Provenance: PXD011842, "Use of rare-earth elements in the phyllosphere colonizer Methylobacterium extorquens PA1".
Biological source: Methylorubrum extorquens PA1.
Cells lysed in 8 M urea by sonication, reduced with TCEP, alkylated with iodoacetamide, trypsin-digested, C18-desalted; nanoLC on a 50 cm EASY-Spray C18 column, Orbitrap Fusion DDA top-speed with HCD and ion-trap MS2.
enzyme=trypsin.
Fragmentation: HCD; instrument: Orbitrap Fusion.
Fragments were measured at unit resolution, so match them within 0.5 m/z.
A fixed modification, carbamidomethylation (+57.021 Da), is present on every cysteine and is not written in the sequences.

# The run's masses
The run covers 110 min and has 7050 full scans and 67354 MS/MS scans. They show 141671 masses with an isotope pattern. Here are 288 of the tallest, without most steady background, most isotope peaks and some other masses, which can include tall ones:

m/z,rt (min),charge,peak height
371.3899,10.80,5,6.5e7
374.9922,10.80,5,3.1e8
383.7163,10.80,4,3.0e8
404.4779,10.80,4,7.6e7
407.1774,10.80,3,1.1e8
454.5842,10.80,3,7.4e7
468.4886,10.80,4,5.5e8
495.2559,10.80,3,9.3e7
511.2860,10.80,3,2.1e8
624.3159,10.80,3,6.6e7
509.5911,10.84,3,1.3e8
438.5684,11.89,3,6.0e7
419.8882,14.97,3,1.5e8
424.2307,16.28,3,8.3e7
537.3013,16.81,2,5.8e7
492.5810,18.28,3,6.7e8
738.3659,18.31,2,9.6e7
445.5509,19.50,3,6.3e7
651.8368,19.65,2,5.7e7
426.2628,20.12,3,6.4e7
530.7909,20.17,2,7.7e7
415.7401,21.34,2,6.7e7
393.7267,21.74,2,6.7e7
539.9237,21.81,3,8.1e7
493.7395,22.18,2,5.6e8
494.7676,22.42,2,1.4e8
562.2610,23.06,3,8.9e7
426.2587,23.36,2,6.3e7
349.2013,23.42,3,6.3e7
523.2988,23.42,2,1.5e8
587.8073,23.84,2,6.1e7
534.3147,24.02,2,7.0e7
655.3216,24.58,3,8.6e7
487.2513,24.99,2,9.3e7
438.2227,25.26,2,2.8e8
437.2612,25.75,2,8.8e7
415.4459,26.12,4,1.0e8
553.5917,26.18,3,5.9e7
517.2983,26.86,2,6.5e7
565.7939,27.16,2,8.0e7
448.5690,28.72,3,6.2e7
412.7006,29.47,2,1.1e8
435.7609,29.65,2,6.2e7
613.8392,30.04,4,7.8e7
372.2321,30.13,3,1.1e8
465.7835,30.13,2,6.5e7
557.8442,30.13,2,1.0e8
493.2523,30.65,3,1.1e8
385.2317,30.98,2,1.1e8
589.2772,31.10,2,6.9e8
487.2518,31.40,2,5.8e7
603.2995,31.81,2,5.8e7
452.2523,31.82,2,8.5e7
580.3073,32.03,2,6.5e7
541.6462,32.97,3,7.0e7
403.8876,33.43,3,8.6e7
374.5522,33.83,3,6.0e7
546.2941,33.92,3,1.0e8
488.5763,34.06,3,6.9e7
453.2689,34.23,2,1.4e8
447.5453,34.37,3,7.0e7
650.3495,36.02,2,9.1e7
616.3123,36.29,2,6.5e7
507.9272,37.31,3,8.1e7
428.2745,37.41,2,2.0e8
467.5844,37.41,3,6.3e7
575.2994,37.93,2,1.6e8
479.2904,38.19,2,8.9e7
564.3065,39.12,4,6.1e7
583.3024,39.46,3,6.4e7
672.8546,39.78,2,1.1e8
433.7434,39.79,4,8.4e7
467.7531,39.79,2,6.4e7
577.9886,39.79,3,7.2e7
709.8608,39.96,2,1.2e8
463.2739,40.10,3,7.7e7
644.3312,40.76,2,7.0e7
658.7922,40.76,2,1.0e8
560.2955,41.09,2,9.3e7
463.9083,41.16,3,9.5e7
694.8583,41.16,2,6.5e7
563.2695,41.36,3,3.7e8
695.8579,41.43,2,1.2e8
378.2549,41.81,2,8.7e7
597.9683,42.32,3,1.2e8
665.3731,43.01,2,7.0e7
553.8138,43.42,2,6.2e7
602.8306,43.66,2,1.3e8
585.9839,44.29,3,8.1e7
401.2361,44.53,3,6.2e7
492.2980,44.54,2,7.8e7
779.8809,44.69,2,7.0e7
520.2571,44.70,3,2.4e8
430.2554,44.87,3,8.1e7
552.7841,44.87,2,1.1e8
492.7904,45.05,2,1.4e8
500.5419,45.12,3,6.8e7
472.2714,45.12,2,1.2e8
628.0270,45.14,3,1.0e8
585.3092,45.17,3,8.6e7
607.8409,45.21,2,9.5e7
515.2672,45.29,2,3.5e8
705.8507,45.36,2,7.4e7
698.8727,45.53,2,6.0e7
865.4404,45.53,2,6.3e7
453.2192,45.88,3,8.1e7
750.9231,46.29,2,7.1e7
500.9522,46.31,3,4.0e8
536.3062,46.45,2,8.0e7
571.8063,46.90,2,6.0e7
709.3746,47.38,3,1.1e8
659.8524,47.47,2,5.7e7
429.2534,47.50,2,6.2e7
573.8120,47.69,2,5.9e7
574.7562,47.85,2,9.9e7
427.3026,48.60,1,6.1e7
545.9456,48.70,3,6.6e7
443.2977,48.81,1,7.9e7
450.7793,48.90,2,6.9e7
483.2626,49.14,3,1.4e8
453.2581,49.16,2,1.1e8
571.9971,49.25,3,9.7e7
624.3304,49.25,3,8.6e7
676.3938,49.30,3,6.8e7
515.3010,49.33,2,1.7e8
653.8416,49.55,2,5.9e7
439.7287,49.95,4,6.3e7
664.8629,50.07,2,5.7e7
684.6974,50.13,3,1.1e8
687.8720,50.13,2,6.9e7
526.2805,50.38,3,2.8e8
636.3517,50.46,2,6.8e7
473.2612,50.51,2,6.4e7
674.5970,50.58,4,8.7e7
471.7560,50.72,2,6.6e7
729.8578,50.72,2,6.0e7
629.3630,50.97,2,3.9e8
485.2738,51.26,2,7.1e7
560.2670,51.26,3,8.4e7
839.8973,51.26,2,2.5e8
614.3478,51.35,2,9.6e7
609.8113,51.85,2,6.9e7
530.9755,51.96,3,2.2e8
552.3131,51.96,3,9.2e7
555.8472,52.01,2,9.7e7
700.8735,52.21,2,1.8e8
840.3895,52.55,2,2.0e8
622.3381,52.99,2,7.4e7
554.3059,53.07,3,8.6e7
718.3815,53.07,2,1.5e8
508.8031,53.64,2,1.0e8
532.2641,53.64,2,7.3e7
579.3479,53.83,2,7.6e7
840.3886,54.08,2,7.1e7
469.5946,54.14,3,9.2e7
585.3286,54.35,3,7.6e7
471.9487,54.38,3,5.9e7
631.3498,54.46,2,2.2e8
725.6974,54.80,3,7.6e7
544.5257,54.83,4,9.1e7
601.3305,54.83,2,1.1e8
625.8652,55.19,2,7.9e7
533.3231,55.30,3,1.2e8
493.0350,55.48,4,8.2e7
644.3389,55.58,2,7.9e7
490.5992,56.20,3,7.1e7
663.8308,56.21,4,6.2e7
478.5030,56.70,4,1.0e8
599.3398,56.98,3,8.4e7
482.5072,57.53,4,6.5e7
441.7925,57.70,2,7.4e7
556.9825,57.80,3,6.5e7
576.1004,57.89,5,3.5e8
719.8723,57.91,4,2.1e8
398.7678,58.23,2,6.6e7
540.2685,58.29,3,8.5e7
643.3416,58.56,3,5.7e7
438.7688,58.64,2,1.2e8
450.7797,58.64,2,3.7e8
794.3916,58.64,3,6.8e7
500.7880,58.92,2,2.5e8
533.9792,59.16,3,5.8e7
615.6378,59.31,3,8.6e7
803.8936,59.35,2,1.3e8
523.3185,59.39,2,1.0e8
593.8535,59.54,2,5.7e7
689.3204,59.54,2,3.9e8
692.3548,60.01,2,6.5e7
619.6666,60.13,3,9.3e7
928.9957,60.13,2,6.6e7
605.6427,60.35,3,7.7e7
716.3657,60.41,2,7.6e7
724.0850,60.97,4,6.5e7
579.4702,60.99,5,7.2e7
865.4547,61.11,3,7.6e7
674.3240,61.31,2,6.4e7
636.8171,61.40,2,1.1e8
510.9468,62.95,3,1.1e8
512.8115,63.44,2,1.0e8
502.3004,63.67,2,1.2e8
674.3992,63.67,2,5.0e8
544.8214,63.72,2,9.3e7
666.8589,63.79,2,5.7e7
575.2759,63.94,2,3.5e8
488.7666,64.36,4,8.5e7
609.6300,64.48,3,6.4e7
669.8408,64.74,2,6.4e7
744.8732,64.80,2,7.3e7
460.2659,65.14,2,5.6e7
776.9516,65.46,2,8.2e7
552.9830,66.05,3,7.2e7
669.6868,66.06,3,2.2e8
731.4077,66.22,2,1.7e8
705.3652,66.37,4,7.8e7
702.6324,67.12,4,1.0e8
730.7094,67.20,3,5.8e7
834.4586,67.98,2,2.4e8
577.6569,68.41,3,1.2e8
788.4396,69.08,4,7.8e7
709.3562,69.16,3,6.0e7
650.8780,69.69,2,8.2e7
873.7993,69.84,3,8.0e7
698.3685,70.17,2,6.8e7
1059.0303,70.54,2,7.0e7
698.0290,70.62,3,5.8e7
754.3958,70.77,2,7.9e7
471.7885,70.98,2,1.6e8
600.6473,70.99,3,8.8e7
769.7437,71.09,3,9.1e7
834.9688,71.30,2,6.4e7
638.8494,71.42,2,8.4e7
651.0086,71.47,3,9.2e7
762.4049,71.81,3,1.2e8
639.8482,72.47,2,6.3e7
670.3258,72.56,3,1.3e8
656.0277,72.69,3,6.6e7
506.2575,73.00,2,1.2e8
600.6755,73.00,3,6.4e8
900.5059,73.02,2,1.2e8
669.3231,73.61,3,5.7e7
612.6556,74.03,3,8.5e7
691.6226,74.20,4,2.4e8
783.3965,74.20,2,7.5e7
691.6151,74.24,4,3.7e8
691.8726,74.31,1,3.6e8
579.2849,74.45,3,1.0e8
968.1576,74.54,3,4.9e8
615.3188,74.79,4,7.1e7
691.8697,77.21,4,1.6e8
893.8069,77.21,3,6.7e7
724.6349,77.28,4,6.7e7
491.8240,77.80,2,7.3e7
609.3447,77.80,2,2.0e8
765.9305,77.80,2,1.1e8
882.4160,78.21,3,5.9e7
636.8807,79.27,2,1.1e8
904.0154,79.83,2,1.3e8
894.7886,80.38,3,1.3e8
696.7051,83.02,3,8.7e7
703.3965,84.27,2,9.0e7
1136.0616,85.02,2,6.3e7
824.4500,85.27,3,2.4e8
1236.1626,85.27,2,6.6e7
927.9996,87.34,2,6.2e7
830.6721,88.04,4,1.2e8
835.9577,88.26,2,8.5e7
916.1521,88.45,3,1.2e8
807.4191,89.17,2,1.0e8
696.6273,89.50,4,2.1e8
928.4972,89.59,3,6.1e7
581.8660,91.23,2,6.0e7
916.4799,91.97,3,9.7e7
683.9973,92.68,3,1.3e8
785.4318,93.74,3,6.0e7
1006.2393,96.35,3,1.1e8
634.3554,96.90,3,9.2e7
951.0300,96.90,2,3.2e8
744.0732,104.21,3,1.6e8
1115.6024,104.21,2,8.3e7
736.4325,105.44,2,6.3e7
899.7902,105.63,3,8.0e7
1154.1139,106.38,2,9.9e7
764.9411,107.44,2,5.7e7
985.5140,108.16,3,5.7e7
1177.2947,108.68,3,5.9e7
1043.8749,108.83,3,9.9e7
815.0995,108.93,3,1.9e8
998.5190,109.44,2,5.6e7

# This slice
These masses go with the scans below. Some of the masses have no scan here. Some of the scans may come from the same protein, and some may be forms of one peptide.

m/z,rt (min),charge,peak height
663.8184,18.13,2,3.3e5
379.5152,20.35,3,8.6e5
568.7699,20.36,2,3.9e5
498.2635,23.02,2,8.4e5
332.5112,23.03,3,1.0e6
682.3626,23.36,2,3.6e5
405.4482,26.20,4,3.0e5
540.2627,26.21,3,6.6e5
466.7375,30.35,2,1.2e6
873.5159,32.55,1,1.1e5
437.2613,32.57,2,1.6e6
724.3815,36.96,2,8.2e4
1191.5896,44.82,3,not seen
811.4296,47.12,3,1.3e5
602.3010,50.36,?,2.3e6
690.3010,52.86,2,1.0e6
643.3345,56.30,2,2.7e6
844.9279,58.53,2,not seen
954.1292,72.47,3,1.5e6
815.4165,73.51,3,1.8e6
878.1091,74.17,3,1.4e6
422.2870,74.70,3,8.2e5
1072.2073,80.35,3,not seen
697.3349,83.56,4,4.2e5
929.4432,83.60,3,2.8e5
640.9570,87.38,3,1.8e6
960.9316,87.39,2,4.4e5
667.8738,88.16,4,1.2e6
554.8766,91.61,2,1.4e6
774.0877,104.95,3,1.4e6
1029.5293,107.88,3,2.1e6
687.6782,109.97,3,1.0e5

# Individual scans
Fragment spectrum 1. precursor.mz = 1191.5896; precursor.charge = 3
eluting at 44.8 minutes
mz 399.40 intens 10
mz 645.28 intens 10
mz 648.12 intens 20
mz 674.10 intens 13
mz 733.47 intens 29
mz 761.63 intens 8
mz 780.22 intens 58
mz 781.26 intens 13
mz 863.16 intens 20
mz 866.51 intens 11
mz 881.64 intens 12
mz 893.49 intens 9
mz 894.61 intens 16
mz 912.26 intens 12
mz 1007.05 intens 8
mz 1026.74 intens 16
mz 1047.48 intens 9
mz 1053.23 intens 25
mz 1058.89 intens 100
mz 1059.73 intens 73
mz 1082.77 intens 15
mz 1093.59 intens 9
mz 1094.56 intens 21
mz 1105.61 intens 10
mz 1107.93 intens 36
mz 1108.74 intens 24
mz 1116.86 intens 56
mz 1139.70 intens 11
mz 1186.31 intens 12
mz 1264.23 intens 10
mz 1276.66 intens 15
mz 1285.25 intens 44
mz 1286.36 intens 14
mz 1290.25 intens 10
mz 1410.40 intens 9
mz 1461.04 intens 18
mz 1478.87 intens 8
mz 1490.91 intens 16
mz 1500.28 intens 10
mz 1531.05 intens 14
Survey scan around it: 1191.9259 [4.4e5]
Peaks accounted for: -
Call: no confident match

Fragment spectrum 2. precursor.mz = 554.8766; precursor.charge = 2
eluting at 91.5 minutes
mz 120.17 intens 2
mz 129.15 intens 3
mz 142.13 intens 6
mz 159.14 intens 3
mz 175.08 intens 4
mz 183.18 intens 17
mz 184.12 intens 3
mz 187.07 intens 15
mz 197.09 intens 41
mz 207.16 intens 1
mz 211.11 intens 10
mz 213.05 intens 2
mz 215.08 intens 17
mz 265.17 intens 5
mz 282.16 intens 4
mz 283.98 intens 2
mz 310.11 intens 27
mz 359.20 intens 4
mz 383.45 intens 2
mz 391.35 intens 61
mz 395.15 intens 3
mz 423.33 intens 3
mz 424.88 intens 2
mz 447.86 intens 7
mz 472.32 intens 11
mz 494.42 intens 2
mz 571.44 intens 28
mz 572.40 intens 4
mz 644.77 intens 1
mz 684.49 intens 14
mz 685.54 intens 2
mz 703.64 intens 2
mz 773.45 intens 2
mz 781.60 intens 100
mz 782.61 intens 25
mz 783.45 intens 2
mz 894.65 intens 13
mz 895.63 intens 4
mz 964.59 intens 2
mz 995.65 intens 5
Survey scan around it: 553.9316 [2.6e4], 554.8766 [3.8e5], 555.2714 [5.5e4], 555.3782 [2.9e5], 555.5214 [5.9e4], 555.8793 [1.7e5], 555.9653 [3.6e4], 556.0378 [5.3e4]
Peaks accounted for: 175.08 y1, 359.20 y3, 472.32 y4, 571.44 y5, 684.49 y6, 781.60 y7, 391.35 y7^2, 894.65 y8, 447.86 y8^2, 995.65 y9, 215.08 b2, 197.09 b2-H2O, 310.11 b3-H2O, 187.07 a2, 572.40 y5 M+1, 685.54 y6 M+1, 782.61 y7 M+1, 895.63 y8 M+1
Call: ITLPIVLALR [near certain, 99%]
Protein: Octaprenyl diphosphate synthase (KEC54_17230, A0AAX3WCA5, Methylorubrum extorquens)

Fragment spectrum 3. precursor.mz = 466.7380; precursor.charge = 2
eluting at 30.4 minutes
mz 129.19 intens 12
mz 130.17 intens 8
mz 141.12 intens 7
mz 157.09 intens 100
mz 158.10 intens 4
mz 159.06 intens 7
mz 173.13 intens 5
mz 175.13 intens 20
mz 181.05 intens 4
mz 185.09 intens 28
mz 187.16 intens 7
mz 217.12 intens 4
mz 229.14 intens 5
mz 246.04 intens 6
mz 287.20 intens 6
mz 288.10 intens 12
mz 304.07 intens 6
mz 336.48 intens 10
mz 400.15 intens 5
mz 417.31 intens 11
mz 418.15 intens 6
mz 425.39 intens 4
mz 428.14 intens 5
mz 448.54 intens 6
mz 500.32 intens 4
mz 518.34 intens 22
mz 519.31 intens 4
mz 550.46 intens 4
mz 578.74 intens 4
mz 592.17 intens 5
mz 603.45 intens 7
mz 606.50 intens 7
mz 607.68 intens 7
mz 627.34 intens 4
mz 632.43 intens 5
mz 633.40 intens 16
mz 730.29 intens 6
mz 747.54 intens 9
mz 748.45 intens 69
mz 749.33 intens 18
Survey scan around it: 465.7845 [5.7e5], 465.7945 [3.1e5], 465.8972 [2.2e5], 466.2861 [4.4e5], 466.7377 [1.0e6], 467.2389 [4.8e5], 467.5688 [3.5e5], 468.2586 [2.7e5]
Peaks accounted for: 175.13 y1, 304.07 y2, 417.31 y3, 518.34 y4, 633.40 y5, 748.45 y6, 185.09 b2, 287.20 y2-NH3, 500.32 y4-H2O, 157.09 a2, 519.31 y4 M+1, 749.33 y6 M+1
Call: ALDDTIER [near certain, 99%]
Protein: Octaprenyl diphosphate synthase (KEC54_17230, A0AAX3WCA5, Methylorubrum extorquens)

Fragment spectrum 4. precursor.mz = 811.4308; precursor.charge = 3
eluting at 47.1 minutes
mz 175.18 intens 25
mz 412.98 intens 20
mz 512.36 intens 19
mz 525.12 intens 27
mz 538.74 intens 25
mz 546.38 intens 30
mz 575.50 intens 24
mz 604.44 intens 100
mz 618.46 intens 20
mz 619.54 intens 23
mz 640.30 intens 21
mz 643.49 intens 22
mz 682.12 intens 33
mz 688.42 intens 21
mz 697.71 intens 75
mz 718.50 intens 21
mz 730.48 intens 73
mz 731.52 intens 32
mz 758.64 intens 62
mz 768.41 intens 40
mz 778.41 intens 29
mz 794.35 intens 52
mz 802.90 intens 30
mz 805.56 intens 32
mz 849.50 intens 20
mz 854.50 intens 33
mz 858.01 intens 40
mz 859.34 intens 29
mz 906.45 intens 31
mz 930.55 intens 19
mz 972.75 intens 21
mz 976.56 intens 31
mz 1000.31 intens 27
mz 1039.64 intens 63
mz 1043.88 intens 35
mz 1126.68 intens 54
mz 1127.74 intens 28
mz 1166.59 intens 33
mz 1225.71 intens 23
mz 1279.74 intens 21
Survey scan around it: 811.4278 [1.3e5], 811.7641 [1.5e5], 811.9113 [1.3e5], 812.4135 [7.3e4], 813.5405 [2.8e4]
Peaks accounted for: 175.18 y1, 643.49 y7, 1039.64 y11, 1126.68 y12, 1225.71 y13, 682.12 y14^2, 858.01 y18^2, 1000.31 y21^2, 1043.88 y22^2, 619.54 b7, 718.50 b8, 604.44 b13^2, 697.71 b15^2, 512.36 y5-NH3, 688.42 b15-H2O^2, 805.56 precursor-H2O^3, 1127.74 y12 M+1
Call: MSGASGKVPAAIHVSPEAVGGGPISR [very likely, 90%]
Protein: Phosphogluconate dehydratase (edd, A0AAX3WNH0, Methylorubrum extorquens)

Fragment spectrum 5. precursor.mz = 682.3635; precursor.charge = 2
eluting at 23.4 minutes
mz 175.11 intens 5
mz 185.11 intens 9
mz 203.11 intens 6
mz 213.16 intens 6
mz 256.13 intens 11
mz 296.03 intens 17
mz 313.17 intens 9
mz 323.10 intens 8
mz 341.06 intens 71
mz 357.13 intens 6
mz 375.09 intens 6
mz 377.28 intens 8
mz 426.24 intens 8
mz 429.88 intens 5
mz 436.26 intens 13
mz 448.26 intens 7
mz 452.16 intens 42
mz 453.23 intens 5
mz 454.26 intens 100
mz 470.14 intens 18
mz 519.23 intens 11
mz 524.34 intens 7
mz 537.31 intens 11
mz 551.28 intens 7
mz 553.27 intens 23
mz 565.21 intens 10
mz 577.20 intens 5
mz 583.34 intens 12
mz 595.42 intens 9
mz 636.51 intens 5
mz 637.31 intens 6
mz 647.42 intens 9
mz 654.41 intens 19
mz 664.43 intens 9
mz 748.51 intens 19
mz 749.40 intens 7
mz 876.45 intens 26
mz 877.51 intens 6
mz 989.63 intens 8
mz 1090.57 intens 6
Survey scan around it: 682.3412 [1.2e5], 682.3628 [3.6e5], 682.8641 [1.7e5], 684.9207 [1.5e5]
Peaks accounted for: 377.28 y3, 448.26 y4, 519.23 y5, 647.42 y6, 748.51 y7, 876.45 y8, 989.63 y9, 1090.57 y10, 203.11 b2, 429.88 y8-H2O^2, 185.11 b2-H2O, 256.13 b3-H2O, 357.13 b4-H2O, 470.14 b5-H2O, 749.40 y7 M+1, 877.51 y8 M+1
Call: TTATLQTQAATTR [near certain, 99%]
Protein: CbtB-domain containing protein (BK022_22960, A0A1S1P1A4, Methylorubrum extorquens)

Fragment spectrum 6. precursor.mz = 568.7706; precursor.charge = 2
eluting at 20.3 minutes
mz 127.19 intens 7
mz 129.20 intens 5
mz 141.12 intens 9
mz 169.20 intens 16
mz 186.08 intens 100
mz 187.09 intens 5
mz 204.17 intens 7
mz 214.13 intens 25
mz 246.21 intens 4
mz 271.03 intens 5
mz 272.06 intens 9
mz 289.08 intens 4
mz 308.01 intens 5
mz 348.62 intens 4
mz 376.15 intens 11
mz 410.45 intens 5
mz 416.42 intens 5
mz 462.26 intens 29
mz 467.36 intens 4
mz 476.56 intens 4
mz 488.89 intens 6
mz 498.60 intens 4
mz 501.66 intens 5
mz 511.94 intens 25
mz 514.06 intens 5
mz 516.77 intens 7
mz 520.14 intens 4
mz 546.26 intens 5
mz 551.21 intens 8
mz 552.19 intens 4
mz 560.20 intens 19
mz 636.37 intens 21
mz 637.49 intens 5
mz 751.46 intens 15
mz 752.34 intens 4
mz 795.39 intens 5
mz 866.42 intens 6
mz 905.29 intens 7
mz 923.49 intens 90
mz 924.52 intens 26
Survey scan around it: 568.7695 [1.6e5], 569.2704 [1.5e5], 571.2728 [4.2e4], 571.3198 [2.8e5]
Peaks accounted for: 204.17 y2, 636.37 y5, 751.46 y6, 376.15 y6^2, 866.42 y7, 923.49 y8, 462.26 y8^2, 511.94 y9^2, 214.13 b2, 271.03 b3, 129.20 y1-H2O, 186.08 a2, 637.49 y5 M+1, 752.34 y6 M+1, 924.52 y8 M+1
Call: NVGDDFREGK [near certain, 99%]
Protein: Octaprenyl diphosphate synthase (KEC54_17230, A0AAX3WCA5, Methylorubrum extorquens)

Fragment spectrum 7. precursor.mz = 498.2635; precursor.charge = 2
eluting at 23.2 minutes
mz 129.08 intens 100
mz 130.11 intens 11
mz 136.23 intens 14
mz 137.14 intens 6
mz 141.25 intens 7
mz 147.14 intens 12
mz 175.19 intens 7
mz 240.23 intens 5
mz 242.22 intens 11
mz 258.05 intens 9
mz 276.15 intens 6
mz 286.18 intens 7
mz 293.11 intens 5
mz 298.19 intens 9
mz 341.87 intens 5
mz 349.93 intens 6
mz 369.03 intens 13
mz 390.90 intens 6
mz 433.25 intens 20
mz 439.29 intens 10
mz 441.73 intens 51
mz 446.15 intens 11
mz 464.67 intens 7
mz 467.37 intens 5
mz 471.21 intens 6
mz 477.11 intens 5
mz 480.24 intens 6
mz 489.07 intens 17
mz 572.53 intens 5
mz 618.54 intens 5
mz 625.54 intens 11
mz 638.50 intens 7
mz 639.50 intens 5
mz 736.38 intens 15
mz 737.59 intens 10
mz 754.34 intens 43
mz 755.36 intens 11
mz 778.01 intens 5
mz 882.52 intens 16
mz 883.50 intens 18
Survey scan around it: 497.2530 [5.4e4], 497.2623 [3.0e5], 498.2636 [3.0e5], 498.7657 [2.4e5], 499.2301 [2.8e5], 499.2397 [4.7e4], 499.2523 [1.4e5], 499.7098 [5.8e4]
Peaks accounted for: 147.14 y1, 276.15 y2, 439.29 y3, 625.54 y4, 754.34 y5, 882.52 y6, 441.73 y6^2, 242.22 b2, 129.08 y1-H2O, 736.38 y5-H2O, 489.07 precursor-H2O^2, 136.23 immonium Y, 755.36 y5 M+1
Call: IKEWYEK [very likely, 95%]
Protein: Keratin, type I cytoskeletal 10 (KRT10, P13645, Homo sapiens) (or a close relative), a common contaminant

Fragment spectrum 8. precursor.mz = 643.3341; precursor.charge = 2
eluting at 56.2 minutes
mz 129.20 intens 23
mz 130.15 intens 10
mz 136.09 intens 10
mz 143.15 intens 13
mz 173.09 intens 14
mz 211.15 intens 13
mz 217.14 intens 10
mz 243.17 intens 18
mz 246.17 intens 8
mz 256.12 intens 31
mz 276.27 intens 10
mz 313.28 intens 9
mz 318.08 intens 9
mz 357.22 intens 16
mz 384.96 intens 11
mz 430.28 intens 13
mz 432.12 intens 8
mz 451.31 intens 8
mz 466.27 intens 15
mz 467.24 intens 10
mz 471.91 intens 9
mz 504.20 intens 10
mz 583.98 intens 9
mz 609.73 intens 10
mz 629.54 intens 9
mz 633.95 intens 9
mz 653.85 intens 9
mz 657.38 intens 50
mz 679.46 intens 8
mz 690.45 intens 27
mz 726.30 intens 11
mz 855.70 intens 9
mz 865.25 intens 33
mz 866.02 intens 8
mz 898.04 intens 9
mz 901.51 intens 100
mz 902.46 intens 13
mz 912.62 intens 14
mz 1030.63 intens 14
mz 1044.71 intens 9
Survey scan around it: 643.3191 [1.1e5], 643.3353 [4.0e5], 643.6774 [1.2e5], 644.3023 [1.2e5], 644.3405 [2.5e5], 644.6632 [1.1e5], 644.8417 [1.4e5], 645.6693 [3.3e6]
Peaks accounted for: 432.12 y4, 657.38 y6, 901.51 y8, 451.31 y8^2, 1030.63 y9, 143.15 b2, 256.12 b3, 629.54 b6, 726.30 b7, 129.20 y1-H2O, 357.22 a4 or y3-H2O, 902.46 y8 M+1
Call: AALEPFPQGPMK [near certain, 99%]
Protein: Octaprenyl diphosphate synthase (KEC54_17230, A0AAX3WCA5, Methylorubrum extorquens)

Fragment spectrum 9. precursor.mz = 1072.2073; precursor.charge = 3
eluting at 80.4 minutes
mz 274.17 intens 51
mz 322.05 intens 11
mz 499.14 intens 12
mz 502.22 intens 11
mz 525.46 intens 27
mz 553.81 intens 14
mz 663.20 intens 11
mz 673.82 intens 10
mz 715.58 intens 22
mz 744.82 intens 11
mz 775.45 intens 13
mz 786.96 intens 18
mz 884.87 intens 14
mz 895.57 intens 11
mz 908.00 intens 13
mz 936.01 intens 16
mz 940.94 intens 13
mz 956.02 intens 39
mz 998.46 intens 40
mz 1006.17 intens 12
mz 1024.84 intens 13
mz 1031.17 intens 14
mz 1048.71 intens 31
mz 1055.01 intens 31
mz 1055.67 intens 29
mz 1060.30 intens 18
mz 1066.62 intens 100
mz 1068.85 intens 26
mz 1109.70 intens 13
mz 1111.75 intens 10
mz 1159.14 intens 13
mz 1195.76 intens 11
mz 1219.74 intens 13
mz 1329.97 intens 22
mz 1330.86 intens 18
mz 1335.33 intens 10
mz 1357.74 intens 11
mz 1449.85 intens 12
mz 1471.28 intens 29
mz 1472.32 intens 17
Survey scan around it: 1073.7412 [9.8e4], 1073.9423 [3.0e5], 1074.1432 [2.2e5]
Peaks accounted for: -
Call: no reliable match

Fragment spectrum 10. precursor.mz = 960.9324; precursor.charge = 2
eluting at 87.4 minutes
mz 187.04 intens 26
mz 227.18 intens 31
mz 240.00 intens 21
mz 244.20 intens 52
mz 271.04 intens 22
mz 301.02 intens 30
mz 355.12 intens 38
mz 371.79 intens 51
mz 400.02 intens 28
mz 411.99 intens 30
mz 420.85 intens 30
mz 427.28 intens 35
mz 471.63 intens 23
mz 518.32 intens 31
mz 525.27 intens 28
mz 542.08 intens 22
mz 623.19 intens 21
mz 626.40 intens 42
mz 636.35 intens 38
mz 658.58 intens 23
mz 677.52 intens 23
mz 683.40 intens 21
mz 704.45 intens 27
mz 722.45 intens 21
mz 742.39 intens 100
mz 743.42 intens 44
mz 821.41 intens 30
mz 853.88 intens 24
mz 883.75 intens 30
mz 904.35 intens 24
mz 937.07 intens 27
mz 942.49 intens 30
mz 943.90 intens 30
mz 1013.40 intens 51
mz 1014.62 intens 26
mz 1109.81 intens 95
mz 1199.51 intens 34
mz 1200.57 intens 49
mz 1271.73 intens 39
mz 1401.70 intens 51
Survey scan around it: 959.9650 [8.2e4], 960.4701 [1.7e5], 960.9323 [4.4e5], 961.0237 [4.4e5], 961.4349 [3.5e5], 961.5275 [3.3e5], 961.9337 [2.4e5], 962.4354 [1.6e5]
Peaks accounted for: 742.39 y6, 942.49 y8, 471.63 y8^2, 1013.40 y9, 1199.51 y10, 1401.70 y12, 853.88 y15^2, 722.45 b7, 355.12 b4-H2O, 704.45 b7-H2O, 187.04 a2, 623.19 a6, 743.42 y6 M+1
Call: DVSAFMAWAAEPHMMAR [very likely, 90%]
Protein: Cytochrome c1 (Mchl_2767, B7KPM0, Methylorubrum extorquens)

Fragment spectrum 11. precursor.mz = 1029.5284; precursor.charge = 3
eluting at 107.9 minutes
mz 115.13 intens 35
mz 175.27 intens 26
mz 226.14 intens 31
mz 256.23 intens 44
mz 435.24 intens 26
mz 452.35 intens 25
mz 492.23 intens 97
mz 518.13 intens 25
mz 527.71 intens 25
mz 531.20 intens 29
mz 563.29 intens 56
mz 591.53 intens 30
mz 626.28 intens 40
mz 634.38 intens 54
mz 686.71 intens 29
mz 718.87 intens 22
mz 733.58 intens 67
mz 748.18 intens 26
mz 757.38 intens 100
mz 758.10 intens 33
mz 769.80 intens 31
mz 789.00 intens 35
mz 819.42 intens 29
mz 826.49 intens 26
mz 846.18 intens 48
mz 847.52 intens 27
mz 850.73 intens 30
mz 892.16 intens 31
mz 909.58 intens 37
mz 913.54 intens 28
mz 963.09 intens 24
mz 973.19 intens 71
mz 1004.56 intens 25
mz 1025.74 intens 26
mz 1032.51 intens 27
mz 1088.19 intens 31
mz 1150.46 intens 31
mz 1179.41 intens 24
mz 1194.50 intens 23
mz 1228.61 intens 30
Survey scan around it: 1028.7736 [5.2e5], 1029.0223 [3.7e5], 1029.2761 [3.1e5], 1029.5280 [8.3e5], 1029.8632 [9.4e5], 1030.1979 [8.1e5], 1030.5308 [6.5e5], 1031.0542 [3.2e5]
Peaks accounted for: 175.27 y1, 435.24 y3, 492.23 y4, 563.29 y5, 634.38 y6, 733.58 y7, 1032.51 y10, 256.23 b3, 1228.61 b12
Call: GVVVTLDEGRSDPEASLTDLVSLVAAGMER [very likely, 90%]
Protein: Octaprenyl diphosphate synthase (KEC54_17230, A0AAX3WCA5, Methylorubrum extorquens)

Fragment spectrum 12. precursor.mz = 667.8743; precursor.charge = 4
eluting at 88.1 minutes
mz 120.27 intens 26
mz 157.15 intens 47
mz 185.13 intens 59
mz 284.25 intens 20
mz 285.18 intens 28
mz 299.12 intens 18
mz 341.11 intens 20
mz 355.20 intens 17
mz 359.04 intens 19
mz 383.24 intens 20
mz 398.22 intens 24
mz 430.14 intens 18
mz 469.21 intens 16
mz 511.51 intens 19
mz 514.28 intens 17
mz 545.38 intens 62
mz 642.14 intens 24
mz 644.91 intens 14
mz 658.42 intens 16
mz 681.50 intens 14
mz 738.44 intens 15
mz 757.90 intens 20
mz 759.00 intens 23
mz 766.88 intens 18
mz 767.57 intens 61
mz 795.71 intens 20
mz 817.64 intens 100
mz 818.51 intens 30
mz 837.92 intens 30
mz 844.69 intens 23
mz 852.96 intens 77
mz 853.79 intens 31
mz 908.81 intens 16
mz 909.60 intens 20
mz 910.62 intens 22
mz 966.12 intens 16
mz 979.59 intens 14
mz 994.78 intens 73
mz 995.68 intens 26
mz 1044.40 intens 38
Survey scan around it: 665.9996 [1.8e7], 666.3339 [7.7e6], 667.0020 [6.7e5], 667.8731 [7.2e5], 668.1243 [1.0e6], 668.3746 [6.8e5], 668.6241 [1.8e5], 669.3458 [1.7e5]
Peaks accounted for: 545.38 y5, 658.42 y6, 979.59 y9, 766.88 y15^2, 817.64 y16^2, 852.96 y17^2, 909.60 y18^2, 966.12 y19^2, 994.78 y20^2, 1044.40 y21^2, 185.13 b2, 284.25 b3, 398.22 b4, 469.21 b5, 681.50 b7, 157.15 a2 or y1-H2O, 738.44 b8 or y14^2, 757.90 y23^3 or y15-H2O^2, 795.71 y7 or y24^3
Call: AIVNAIVGLLATGGSTNHAIHIPAMAR [near certain, 99%]
Protein: Phosphogluconate dehydratase (edd, A0AAX3WNH0, Methylorubrum extorquens)

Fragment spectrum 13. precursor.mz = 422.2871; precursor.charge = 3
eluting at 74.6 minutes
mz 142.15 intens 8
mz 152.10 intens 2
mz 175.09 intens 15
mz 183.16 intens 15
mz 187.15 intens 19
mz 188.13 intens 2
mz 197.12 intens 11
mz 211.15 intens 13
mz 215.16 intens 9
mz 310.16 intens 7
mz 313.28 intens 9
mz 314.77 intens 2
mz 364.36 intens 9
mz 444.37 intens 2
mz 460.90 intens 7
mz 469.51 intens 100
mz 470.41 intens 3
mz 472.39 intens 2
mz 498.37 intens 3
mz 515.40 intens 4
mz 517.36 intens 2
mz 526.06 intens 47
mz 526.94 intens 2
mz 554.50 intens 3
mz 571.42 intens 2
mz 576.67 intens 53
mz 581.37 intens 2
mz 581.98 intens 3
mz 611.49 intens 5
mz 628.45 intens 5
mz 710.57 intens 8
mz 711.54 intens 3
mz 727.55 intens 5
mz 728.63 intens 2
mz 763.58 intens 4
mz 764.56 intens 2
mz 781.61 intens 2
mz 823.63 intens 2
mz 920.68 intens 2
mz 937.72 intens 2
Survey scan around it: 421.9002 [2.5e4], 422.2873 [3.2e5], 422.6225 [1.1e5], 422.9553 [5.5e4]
Relative to scan 2, the neutral mass is about 156.10 Da heavier. Shared peaks include that scan's b2 and y1. Shifted by that mass, divided by the ion's charge: scan 2's y3 to 515.40 (y4 here), y4 to 628.45 (y5 here), y5 to 727.55 (y6 here), y7 to 937.72 (y8 here), y7^2 to 469.51 (y8^2 here).
Peaks accounted for: 175.09 y1, 444.37 y3, 515.40 y4, 628.45 y5, 727.55 y6, 364.36 y6^2, 937.72 y8, 469.51 y8^2, 526.06 y9^2, 576.67 y10^2, 215.16 b2, 498.37 y4-NH3, 611.49 y5-NH3, 710.57 y6-NH3, 920.68 y8-NH3, 197.12 b2-H2O, 187.15 a2, 313.28 y8^3 or y2-H2O, 711.54 y6-NH3 M+1, 728.63 y6 M+1
Call: ITLPIVLALRR [near certain, 99%]
Protein: Octaprenyl diphosphate synthase (KEC54_17230, A0AAX3WCA5, Methylorubrum extorquens)

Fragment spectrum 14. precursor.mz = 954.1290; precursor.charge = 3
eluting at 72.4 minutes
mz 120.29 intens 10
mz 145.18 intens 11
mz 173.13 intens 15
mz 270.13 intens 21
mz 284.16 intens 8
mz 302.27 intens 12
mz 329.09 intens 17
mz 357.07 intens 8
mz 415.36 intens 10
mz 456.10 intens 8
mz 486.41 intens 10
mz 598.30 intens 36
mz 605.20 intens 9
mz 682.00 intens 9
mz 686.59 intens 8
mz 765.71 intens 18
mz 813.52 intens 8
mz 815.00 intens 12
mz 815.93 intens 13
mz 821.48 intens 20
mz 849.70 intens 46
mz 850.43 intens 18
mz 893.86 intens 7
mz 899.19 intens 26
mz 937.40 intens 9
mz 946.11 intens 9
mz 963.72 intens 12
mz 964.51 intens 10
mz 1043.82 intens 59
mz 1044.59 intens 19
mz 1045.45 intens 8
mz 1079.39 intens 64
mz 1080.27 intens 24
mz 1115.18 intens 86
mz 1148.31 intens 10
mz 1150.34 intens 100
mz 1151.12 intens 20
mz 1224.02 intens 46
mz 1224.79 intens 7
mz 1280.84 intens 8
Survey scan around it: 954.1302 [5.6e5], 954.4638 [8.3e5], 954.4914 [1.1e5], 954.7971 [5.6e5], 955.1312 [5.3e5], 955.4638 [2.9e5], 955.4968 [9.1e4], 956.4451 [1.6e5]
Peaks accounted for: 605.20 y5, 821.48 y7, 849.70 y16^2, 963.72 y18^2, 1043.82 y19^2, 1079.39 y20^2, 1150.34 y22^2, 1224.02 y23^2, 173.13 b2, 302.27 b3, 415.36 b4, 765.71 b15^2, 284.16 b3-H2O, 686.59 b7-H2O, 145.18 a2, 120.29 immonium F
Call: TAELFAAACEVGPVLAGRPESEQAACR [very likely, 90%]
Protein: Octaprenyl diphosphate synthase (KEC54_17230, A0AAX3WCA5, Methylorubrum extorquens)

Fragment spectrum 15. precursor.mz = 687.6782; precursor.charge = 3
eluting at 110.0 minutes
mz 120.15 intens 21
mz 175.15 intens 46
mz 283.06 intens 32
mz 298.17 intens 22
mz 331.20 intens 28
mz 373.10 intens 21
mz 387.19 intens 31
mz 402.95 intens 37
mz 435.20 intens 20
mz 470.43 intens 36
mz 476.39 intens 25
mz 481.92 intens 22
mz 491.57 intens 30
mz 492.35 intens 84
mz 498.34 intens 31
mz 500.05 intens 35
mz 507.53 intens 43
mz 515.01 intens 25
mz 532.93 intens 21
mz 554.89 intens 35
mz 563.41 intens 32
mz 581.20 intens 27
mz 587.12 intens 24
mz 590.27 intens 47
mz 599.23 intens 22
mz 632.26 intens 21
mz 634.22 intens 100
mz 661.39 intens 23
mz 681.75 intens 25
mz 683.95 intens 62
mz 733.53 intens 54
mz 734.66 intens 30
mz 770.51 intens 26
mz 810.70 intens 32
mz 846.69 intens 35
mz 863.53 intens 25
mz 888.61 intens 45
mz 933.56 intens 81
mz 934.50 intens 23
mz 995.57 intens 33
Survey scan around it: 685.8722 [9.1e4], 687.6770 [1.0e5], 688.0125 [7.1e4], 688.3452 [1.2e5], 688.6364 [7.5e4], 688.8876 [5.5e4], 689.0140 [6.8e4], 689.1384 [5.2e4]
Relative to scan 11, the neutral mass is about 1025.55 Da lighter. Recurring here: scan 11's y3, y4, y5, y6 and y7.
Peaks accounted for: 435.20 y3, 492.35 y4, 563.41 y5, 634.22 y6, 733.53 y7, 846.69 y8, 933.56 y9, 587.12 b6, 175.15 y1 or a2, 734.66 y7 M+1, 934.50 y9 M+1
Call: SDPEASLTDLVSLVAAGMER [near certain, 99%]
Protein: Octaprenyl diphosphate synthase (KEC54_17230, A0AAX3WCA5, Methylorubrum extorquens)

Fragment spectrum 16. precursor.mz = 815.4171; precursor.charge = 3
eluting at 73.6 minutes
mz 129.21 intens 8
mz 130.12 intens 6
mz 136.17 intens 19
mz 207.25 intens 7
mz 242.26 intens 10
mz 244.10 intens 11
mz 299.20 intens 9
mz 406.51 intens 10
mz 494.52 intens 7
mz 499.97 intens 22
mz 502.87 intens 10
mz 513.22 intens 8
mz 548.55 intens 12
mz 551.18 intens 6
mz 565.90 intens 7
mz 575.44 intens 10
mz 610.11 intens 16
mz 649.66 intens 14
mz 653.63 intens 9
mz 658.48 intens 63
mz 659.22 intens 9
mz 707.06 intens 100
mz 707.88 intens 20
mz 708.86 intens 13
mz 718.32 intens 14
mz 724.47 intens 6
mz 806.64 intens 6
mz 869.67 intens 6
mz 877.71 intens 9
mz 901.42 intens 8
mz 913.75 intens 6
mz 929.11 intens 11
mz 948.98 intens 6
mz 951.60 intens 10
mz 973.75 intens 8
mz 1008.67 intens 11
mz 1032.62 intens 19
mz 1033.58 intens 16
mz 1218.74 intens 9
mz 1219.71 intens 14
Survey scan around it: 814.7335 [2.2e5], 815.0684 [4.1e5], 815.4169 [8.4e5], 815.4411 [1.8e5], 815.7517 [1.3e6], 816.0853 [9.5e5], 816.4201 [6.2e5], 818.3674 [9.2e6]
Peaks accounted for: 244.10 y2, 806.64 y7, 1008.67 y9, 1218.74 y11, 610.11 y11^2, 658.48 y12^2, 901.42 b8, 1032.62 b9, 129.21 y1-H2O, 973.75 y18-H2O^2, 653.63 b12-H2O^2, 299.20 a2, 649.66 y12-H2O^2 or y18-H2O^3, 707.06 y13^2 or y20^3, 136.17 immonium Y
Call: YYPGHVIAMPPPLSDGQLTYPK [very likely, 90%]
Protein: Cytochrome c1 (Mchl_2767, B7KPM0, Methylorubrum extorquens)

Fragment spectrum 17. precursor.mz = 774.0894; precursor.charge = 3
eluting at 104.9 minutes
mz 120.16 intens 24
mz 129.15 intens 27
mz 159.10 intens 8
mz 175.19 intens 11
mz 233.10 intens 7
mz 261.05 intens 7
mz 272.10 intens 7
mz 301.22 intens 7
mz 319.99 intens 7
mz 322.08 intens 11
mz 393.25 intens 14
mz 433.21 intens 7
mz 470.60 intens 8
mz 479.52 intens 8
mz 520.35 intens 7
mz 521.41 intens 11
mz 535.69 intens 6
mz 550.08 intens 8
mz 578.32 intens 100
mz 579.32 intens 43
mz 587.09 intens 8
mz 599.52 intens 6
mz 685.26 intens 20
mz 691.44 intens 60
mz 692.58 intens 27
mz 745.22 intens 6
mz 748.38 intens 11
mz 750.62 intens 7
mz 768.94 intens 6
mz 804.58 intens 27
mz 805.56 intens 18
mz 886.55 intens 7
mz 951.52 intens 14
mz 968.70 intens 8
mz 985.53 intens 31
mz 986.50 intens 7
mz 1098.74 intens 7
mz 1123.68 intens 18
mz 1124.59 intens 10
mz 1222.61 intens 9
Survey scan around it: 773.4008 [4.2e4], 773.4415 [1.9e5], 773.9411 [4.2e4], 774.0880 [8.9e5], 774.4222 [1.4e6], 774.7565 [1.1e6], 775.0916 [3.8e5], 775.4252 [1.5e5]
Peaks accounted for: 175.19 y1, 322.08 y2, 393.25 y3, 521.41 y4, 578.32 y5, 691.44 y6, 804.58 y7, 951.52 y8, 1123.68 y10, 1222.61 y11, 886.55 b8, 985.53 b9, 1098.74 b10, 550.08 b10^2, 685.26 b13^2, 120.16 immonium F, 159.10 immonium W, 579.32 y5 M+1, 692.58 y6 M+1, 986.50 b9 M+1, 1124.59 y10 M+1
Call: IKWGNEASVLVGDFLLGQAFR [near certain, 99%]
Protein: Octaprenyl diphosphate synthase (KEC54_17230, A0AAX3WCA5, Methylorubrum extorquens)

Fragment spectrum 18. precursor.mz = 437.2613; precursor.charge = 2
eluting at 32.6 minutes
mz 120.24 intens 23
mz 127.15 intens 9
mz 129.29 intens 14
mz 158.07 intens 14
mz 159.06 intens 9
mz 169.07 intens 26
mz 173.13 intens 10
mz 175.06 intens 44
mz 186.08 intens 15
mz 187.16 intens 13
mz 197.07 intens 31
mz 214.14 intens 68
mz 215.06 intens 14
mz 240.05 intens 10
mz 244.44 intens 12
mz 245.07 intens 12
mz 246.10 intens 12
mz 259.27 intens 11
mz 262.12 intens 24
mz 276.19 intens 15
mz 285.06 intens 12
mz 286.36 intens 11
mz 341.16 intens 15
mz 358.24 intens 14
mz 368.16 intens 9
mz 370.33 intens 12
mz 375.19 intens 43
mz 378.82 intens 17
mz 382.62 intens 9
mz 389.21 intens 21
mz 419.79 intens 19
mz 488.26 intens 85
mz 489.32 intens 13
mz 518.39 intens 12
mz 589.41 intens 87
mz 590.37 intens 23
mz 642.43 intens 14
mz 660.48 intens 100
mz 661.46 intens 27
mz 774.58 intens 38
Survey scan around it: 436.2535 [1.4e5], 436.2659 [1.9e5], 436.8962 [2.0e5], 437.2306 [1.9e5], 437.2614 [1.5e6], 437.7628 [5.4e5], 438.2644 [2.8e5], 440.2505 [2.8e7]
Peaks accounted for: 175.06 y1, 262.12 y2, 375.19 y3, 488.26 y4, 589.41 y5, 660.48 y6, 774.58 y7, 214.14 b2, 285.06 b3, 158.07 y1-NH3, 245.07 y2-NH3, 642.43 y6-H2O, 197.07 b2-NH3, 368.16 b4-H2O, 186.08 a2, 358.24 y3-NH3 or a4, 489.32 y4 M+1, 590.37 y5 M+1, 661.46 y6 M+1
Call: VNATILSR [near certain, 99%]
Protein: Octaprenyl diphosphate synthase (KEC54_17230, A0AAX3WCA5, Methylorubrum extorquens)

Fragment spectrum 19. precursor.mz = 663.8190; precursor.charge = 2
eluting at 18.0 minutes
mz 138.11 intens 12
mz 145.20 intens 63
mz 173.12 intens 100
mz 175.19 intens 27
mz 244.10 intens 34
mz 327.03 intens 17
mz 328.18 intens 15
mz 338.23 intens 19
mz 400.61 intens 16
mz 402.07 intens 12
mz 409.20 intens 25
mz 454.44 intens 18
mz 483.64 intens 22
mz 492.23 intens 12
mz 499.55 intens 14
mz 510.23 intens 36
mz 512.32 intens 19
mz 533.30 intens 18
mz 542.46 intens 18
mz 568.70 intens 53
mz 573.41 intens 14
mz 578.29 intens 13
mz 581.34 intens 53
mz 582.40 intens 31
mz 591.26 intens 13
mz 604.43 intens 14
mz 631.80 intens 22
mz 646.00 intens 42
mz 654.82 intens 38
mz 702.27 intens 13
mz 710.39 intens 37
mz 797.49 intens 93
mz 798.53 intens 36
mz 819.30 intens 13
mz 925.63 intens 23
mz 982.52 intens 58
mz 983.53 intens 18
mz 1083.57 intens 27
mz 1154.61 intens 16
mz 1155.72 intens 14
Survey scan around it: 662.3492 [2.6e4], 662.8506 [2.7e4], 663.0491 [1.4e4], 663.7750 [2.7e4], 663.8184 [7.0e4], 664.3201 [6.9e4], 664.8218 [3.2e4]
Peaks accounted for: 175.19 y1, 338.23 y2, 409.20 y3, 510.23 y4, 581.34 y5, 710.39 y6, 797.49 y7, 925.63 y8, 982.52 y9, 1083.57 y10, 542.46 y10^2, 1154.61 y11, 173.12 b2, 244.10 b3, 454.44 y8-H2O^2, 533.30 y10-H2O^2, 604.43 y12-H2O^2, 512.32 b6-H2O, 145.20 a2, 654.82 precursor-H2O^2, 798.53 y7 M+1, 983.53 y9 M+1, 1155.72 y11 M+1
Call: TAATGQSEATAYR [near certain, 99%]
Protein: Response regulator in two-component regulatory system with CusS, regulation of copper resistance (cusR, A0A2N9AZL0, Methylorubrum extorquens)

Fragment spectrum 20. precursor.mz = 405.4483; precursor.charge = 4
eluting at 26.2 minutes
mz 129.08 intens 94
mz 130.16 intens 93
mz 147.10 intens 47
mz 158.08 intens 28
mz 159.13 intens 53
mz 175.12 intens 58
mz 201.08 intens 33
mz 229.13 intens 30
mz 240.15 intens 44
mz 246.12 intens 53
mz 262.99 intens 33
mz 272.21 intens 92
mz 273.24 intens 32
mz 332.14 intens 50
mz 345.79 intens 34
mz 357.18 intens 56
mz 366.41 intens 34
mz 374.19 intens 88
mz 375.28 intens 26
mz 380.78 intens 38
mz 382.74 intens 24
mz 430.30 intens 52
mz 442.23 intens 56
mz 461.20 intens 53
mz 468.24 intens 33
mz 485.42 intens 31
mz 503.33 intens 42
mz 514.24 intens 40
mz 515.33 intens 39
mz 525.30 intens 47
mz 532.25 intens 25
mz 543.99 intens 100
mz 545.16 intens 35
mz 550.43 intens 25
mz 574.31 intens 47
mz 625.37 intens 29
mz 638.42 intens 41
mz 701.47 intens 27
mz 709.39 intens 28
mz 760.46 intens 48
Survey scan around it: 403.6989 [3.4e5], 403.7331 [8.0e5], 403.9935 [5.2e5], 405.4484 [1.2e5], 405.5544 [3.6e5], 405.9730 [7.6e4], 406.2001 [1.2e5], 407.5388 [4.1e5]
Peaks accounted for: 175.12 y1, 246.12 y2, 374.19 y3, 503.33 y4, 461.20 b4, 574.31 b5, 158.08 y1-NH3, 380.78 y6^2 or b6^2, 430.30 y7^2 or b7^2, 760.46 y6 or b6, 159.13 immonium W, 375.28 y3 M+1
Call: AHHDLWVEQEQAR [near certain, 99%]
Protein: Formate dehydrogenase subunit gamma (BK022_06415, A0A1S1P7W2, Methylorubrum extorquens)

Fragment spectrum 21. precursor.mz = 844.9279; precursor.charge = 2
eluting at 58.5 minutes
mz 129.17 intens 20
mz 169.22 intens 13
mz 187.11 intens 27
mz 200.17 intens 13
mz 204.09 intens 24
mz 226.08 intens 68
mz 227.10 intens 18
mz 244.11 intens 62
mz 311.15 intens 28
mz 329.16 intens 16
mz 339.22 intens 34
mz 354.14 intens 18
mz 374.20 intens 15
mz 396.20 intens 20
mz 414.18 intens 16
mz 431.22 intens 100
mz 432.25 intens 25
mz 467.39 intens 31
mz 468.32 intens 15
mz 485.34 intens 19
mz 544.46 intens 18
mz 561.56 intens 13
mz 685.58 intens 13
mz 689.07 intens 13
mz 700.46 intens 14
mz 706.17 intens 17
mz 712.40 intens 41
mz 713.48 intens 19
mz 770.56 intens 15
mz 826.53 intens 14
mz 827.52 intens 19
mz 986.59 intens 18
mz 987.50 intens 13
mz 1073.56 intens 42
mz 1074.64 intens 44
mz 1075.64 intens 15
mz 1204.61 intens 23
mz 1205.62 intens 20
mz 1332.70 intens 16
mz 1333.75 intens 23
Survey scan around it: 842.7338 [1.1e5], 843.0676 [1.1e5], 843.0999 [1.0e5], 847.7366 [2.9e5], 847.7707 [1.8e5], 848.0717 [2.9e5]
Peaks accounted for: 204.09 y2, 374.20 y4, 431.22 y5, 544.46 y6, 712.40 y8, 826.53 y9, 986.59 y10, 1073.56 y11, 1204.61 y12, 1332.70 y14, 244.11 b3, 414.18 b5, 485.34 b6, 1074.64 b11, 129.17 y1-H2O, 187.11 y2-NH3, 226.08 b3-H2O, 339.22 b4-H2O, 396.20 b5-H2O, 467.39 b6-H2O, 329.16 a4, 432.25 y5 M+1, 713.48 y8 M+1, 987.50 y10 M+1, 1075.64 b11 M+1, 1205.62 y12 M+1
Call: AATIGAMSCNPAIGGLGK [near certain, 99%]
Protein: tRNA uridine 5-carboxymethylaminomethyl modification enzyme MnmG (mnmG, A0AAX3WLA8, Methylorubrum extorquens)

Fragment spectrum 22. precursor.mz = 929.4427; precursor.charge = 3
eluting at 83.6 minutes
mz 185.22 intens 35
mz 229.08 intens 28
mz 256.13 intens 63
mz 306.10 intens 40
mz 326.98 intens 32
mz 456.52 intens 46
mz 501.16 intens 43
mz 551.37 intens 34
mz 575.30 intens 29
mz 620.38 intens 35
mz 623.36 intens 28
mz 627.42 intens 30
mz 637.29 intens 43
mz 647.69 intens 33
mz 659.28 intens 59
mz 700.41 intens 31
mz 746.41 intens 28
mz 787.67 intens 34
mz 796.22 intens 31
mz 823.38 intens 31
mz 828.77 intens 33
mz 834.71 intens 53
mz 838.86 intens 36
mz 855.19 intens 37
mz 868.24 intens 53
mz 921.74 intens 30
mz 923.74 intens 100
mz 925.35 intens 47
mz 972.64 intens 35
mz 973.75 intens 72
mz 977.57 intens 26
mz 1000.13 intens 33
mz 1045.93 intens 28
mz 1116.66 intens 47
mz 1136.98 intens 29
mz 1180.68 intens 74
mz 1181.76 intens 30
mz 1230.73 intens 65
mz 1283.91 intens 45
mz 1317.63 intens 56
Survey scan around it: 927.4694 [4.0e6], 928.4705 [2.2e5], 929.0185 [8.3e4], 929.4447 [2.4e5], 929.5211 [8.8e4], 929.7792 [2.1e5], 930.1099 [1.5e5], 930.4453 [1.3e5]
Peaks accounted for: 306.10 y2, 637.29 y5, 1180.68 y10, 1317.63 y11, 659.28 y11^2, 977.57 y17^2, 1116.66 y19^2, 1230.73 y21^2, 868.24 y23^3, 185.22 b2, 256.13 b3, 923.74 precursor-H2O^3, 1181.76 y10 M+1
Call: LAAAVEFMHTATLLHDDVVDESDMR [very likely, 90%]
Protein: Octaprenyl diphosphate synthase (KEC54_17230, A0AAX3WCA5, Methylorubrum extorquens)

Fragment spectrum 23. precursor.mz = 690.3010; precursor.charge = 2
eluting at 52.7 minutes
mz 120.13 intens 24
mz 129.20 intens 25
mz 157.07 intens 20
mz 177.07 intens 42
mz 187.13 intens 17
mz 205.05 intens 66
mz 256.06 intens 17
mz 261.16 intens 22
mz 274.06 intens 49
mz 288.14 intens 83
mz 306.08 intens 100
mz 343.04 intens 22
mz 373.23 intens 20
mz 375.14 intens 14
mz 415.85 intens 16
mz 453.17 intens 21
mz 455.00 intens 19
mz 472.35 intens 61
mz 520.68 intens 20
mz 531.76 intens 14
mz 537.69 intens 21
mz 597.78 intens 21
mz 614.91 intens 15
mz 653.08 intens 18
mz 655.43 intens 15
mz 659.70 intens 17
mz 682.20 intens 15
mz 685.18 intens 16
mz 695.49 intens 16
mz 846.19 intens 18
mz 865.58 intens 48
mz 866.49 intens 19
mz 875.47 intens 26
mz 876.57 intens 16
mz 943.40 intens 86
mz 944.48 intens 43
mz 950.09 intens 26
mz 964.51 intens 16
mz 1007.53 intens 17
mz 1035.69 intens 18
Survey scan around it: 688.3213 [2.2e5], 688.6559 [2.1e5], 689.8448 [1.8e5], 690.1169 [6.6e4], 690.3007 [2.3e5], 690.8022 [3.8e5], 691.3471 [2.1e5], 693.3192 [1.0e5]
Peaks accounted for: 261.16 y2, 846.19 y7, 943.40 y8, 472.35 y8^2, 537.69 y9^2, 205.05 b2, 306.08 b3, 187.13 b2-H2O, 288.14 b3-H2O, 177.07 a2, 120.13 immonium F, 944.48 y8 M+1
Call: GFTMPDSGYYNK [very likely, 90%]
Protein: Cytochrome c1 (Mchl_2767, B7KPM0, Methylorubrum extorquens)

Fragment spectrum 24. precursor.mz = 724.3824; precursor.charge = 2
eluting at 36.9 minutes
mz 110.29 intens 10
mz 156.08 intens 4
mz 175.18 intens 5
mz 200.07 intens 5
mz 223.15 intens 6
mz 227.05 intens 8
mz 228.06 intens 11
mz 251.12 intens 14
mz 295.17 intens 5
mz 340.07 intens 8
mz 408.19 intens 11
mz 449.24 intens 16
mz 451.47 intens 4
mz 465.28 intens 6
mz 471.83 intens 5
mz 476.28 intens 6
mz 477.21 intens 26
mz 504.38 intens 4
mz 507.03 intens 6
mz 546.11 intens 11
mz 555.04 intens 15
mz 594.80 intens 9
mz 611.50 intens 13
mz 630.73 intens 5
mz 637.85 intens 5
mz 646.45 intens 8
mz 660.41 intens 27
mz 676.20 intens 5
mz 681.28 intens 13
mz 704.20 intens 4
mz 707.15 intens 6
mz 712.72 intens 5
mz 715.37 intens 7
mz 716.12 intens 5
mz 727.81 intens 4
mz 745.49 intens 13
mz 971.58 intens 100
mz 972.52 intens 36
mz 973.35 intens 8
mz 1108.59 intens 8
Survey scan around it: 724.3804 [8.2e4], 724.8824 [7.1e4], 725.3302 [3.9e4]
Peaks accounted for: 175.18 y1, 504.38 y4, 646.45 y6, 745.49 y7, 971.58 y9, 1108.59 y10, 555.04 y10^2, 611.50 y11^2, 227.05 b2, 340.07 b3, 477.21 b4, 449.24 a4, 546.11 y10-H2O^2 or a5, 715.37 precursor-H2O^2, 110.29 immonium H, 972.52 y9 M+1
Call: PELHPEVAAVTER [near certain, 99%]
Protein: Phosphogluconate dehydratase (edd, A0AAX3WNH0, Methylorubrum extorquens)

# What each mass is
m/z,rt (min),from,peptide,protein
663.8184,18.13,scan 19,TAATGQSEATAYR,cusR
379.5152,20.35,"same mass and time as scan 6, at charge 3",NVGDDFREGK,Octaprenyl diphosphate synthase (A0AAX3WCA5)
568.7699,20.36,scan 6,NVGDDFREGK,Octaprenyl diphosphate synthase (A0AAX3WCA5)
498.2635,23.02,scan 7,IKEWYEK,"KRT10 of Homo sapiens (or a close relative), a contaminant"
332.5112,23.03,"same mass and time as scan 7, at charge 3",IKEWYEK,"KRT10 of Homo sapiens (or a close relative), a contaminant"
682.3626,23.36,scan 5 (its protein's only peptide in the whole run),TTATLQTQAATTR,CbtB-domain containing protein (A0A1S1P1A4) (rests on one peptide)
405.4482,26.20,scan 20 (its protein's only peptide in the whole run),AHHDLWVEQEQAR,Formate dehydrogenase subunit gamma (A0A1S1P7W2) (rests on one peptide)
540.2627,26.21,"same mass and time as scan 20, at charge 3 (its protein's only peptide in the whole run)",AHHDLWVEQEQAR,Formate dehydrogenase subunit gamma (A0A1S1P7W2) (rests on one peptide)
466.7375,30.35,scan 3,ALDDTIER,Octaprenyl diphosphate synthase (A0AAX3WCA5)
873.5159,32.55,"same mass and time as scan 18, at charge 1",VNATILSR,Octaprenyl diphosphate synthase (A0AAX3WCA5)
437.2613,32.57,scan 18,VNATILSR,Octaprenyl diphosphate synthase (A0AAX3WCA5)
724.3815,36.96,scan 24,PELHPEVAAVTER,edd
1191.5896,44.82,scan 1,not assigned,-
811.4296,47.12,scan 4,MSGASGKVPAAIHVSPEAVGGGPISR,edd
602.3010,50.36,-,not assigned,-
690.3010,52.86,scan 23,GFTMPDSGYYNK,Cytochrome c1 (B7KPM0)
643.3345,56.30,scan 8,AALEPFPQGPMK,Octaprenyl diphosphate synthase (A0AAX3WCA5)
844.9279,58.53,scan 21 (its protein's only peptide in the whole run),AATIGAMSCNPAIGGLGK,mnmG (rests on one peptide)
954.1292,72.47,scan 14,TAELFAAACEVGPVLAGRPESEQAACR,Octaprenyl diphosphate synthase (A0AAX3WCA5)
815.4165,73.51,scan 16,YYPGHVIAMPPPLSDGQLTYPK,Cytochrome c1 (B7KPM0)
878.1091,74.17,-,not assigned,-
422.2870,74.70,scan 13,ITLPIVLALRR,Octaprenyl diphosphate synthase (A0AAX3WCA5)
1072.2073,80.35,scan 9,not assigned,-
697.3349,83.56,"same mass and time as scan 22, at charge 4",LAAAVEFMHTATLLHDDVVDESDMR,Octaprenyl diphosphate synthase (A0AAX3WCA5)
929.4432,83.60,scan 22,LAAAVEFMHTATLLHDDVVDESDMR,Octaprenyl diphosphate synthase (A0AAX3WCA5)
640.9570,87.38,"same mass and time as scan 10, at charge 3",DVSAFMAWAAEPHMMAR,Cytochrome c1 (B7KPM0)
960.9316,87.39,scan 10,DVSAFMAWAAEPHMMAR,Cytochrome c1 (B7KPM0)
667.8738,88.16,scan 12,AIVNAIVGLLATGGSTNHAIHIPAMAR,edd
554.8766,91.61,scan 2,ITLPIVLALR,Octaprenyl diphosphate synthase (A0AAX3WCA5)
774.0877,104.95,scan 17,IKWGNEASVLVGDFLLGQAFR,Octaprenyl diphosphate synthase (A0AAX3WCA5)
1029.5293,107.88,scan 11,GVVVTLDEGRSDPEASLTDLVSLVAAGMER,Octaprenyl diphosphate synthase (A0AAX3WCA5)
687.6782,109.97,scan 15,SDPEASLTDLVSLVAAGMER,Octaprenyl diphosphate synthase (A0AAX3WCA5)

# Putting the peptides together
- Scans 2, 3, 6, 8, 11, 13, 14, 15, 17, 18 and 22: 11 peptides of Octaprenyl diphosphate synthase (KEC54_17230, A0AAX3WCA5, Methylorubrum extorquens). These scans cover residues 2-39, 85-109, 117-137, 187-213, 242-262, 297-304 and 314-325 of its 340 residues.
- Scans 4, 12 and 24: 3 peptides of Phosphogluconate dehydratase (edd, A0AAX3WNH0, Methylorubrum extorquens). These scans cover residues 2-14, 288-314 and 516-541 of its 609 residues.
- Scans 10, 16 and 23: 3 peptides of Cytochrome c1 (Mchl_2767, B7KPM0, Methylorubrum extorquens). These scans cover residues 186-219 and 237-253 of its 297 residues.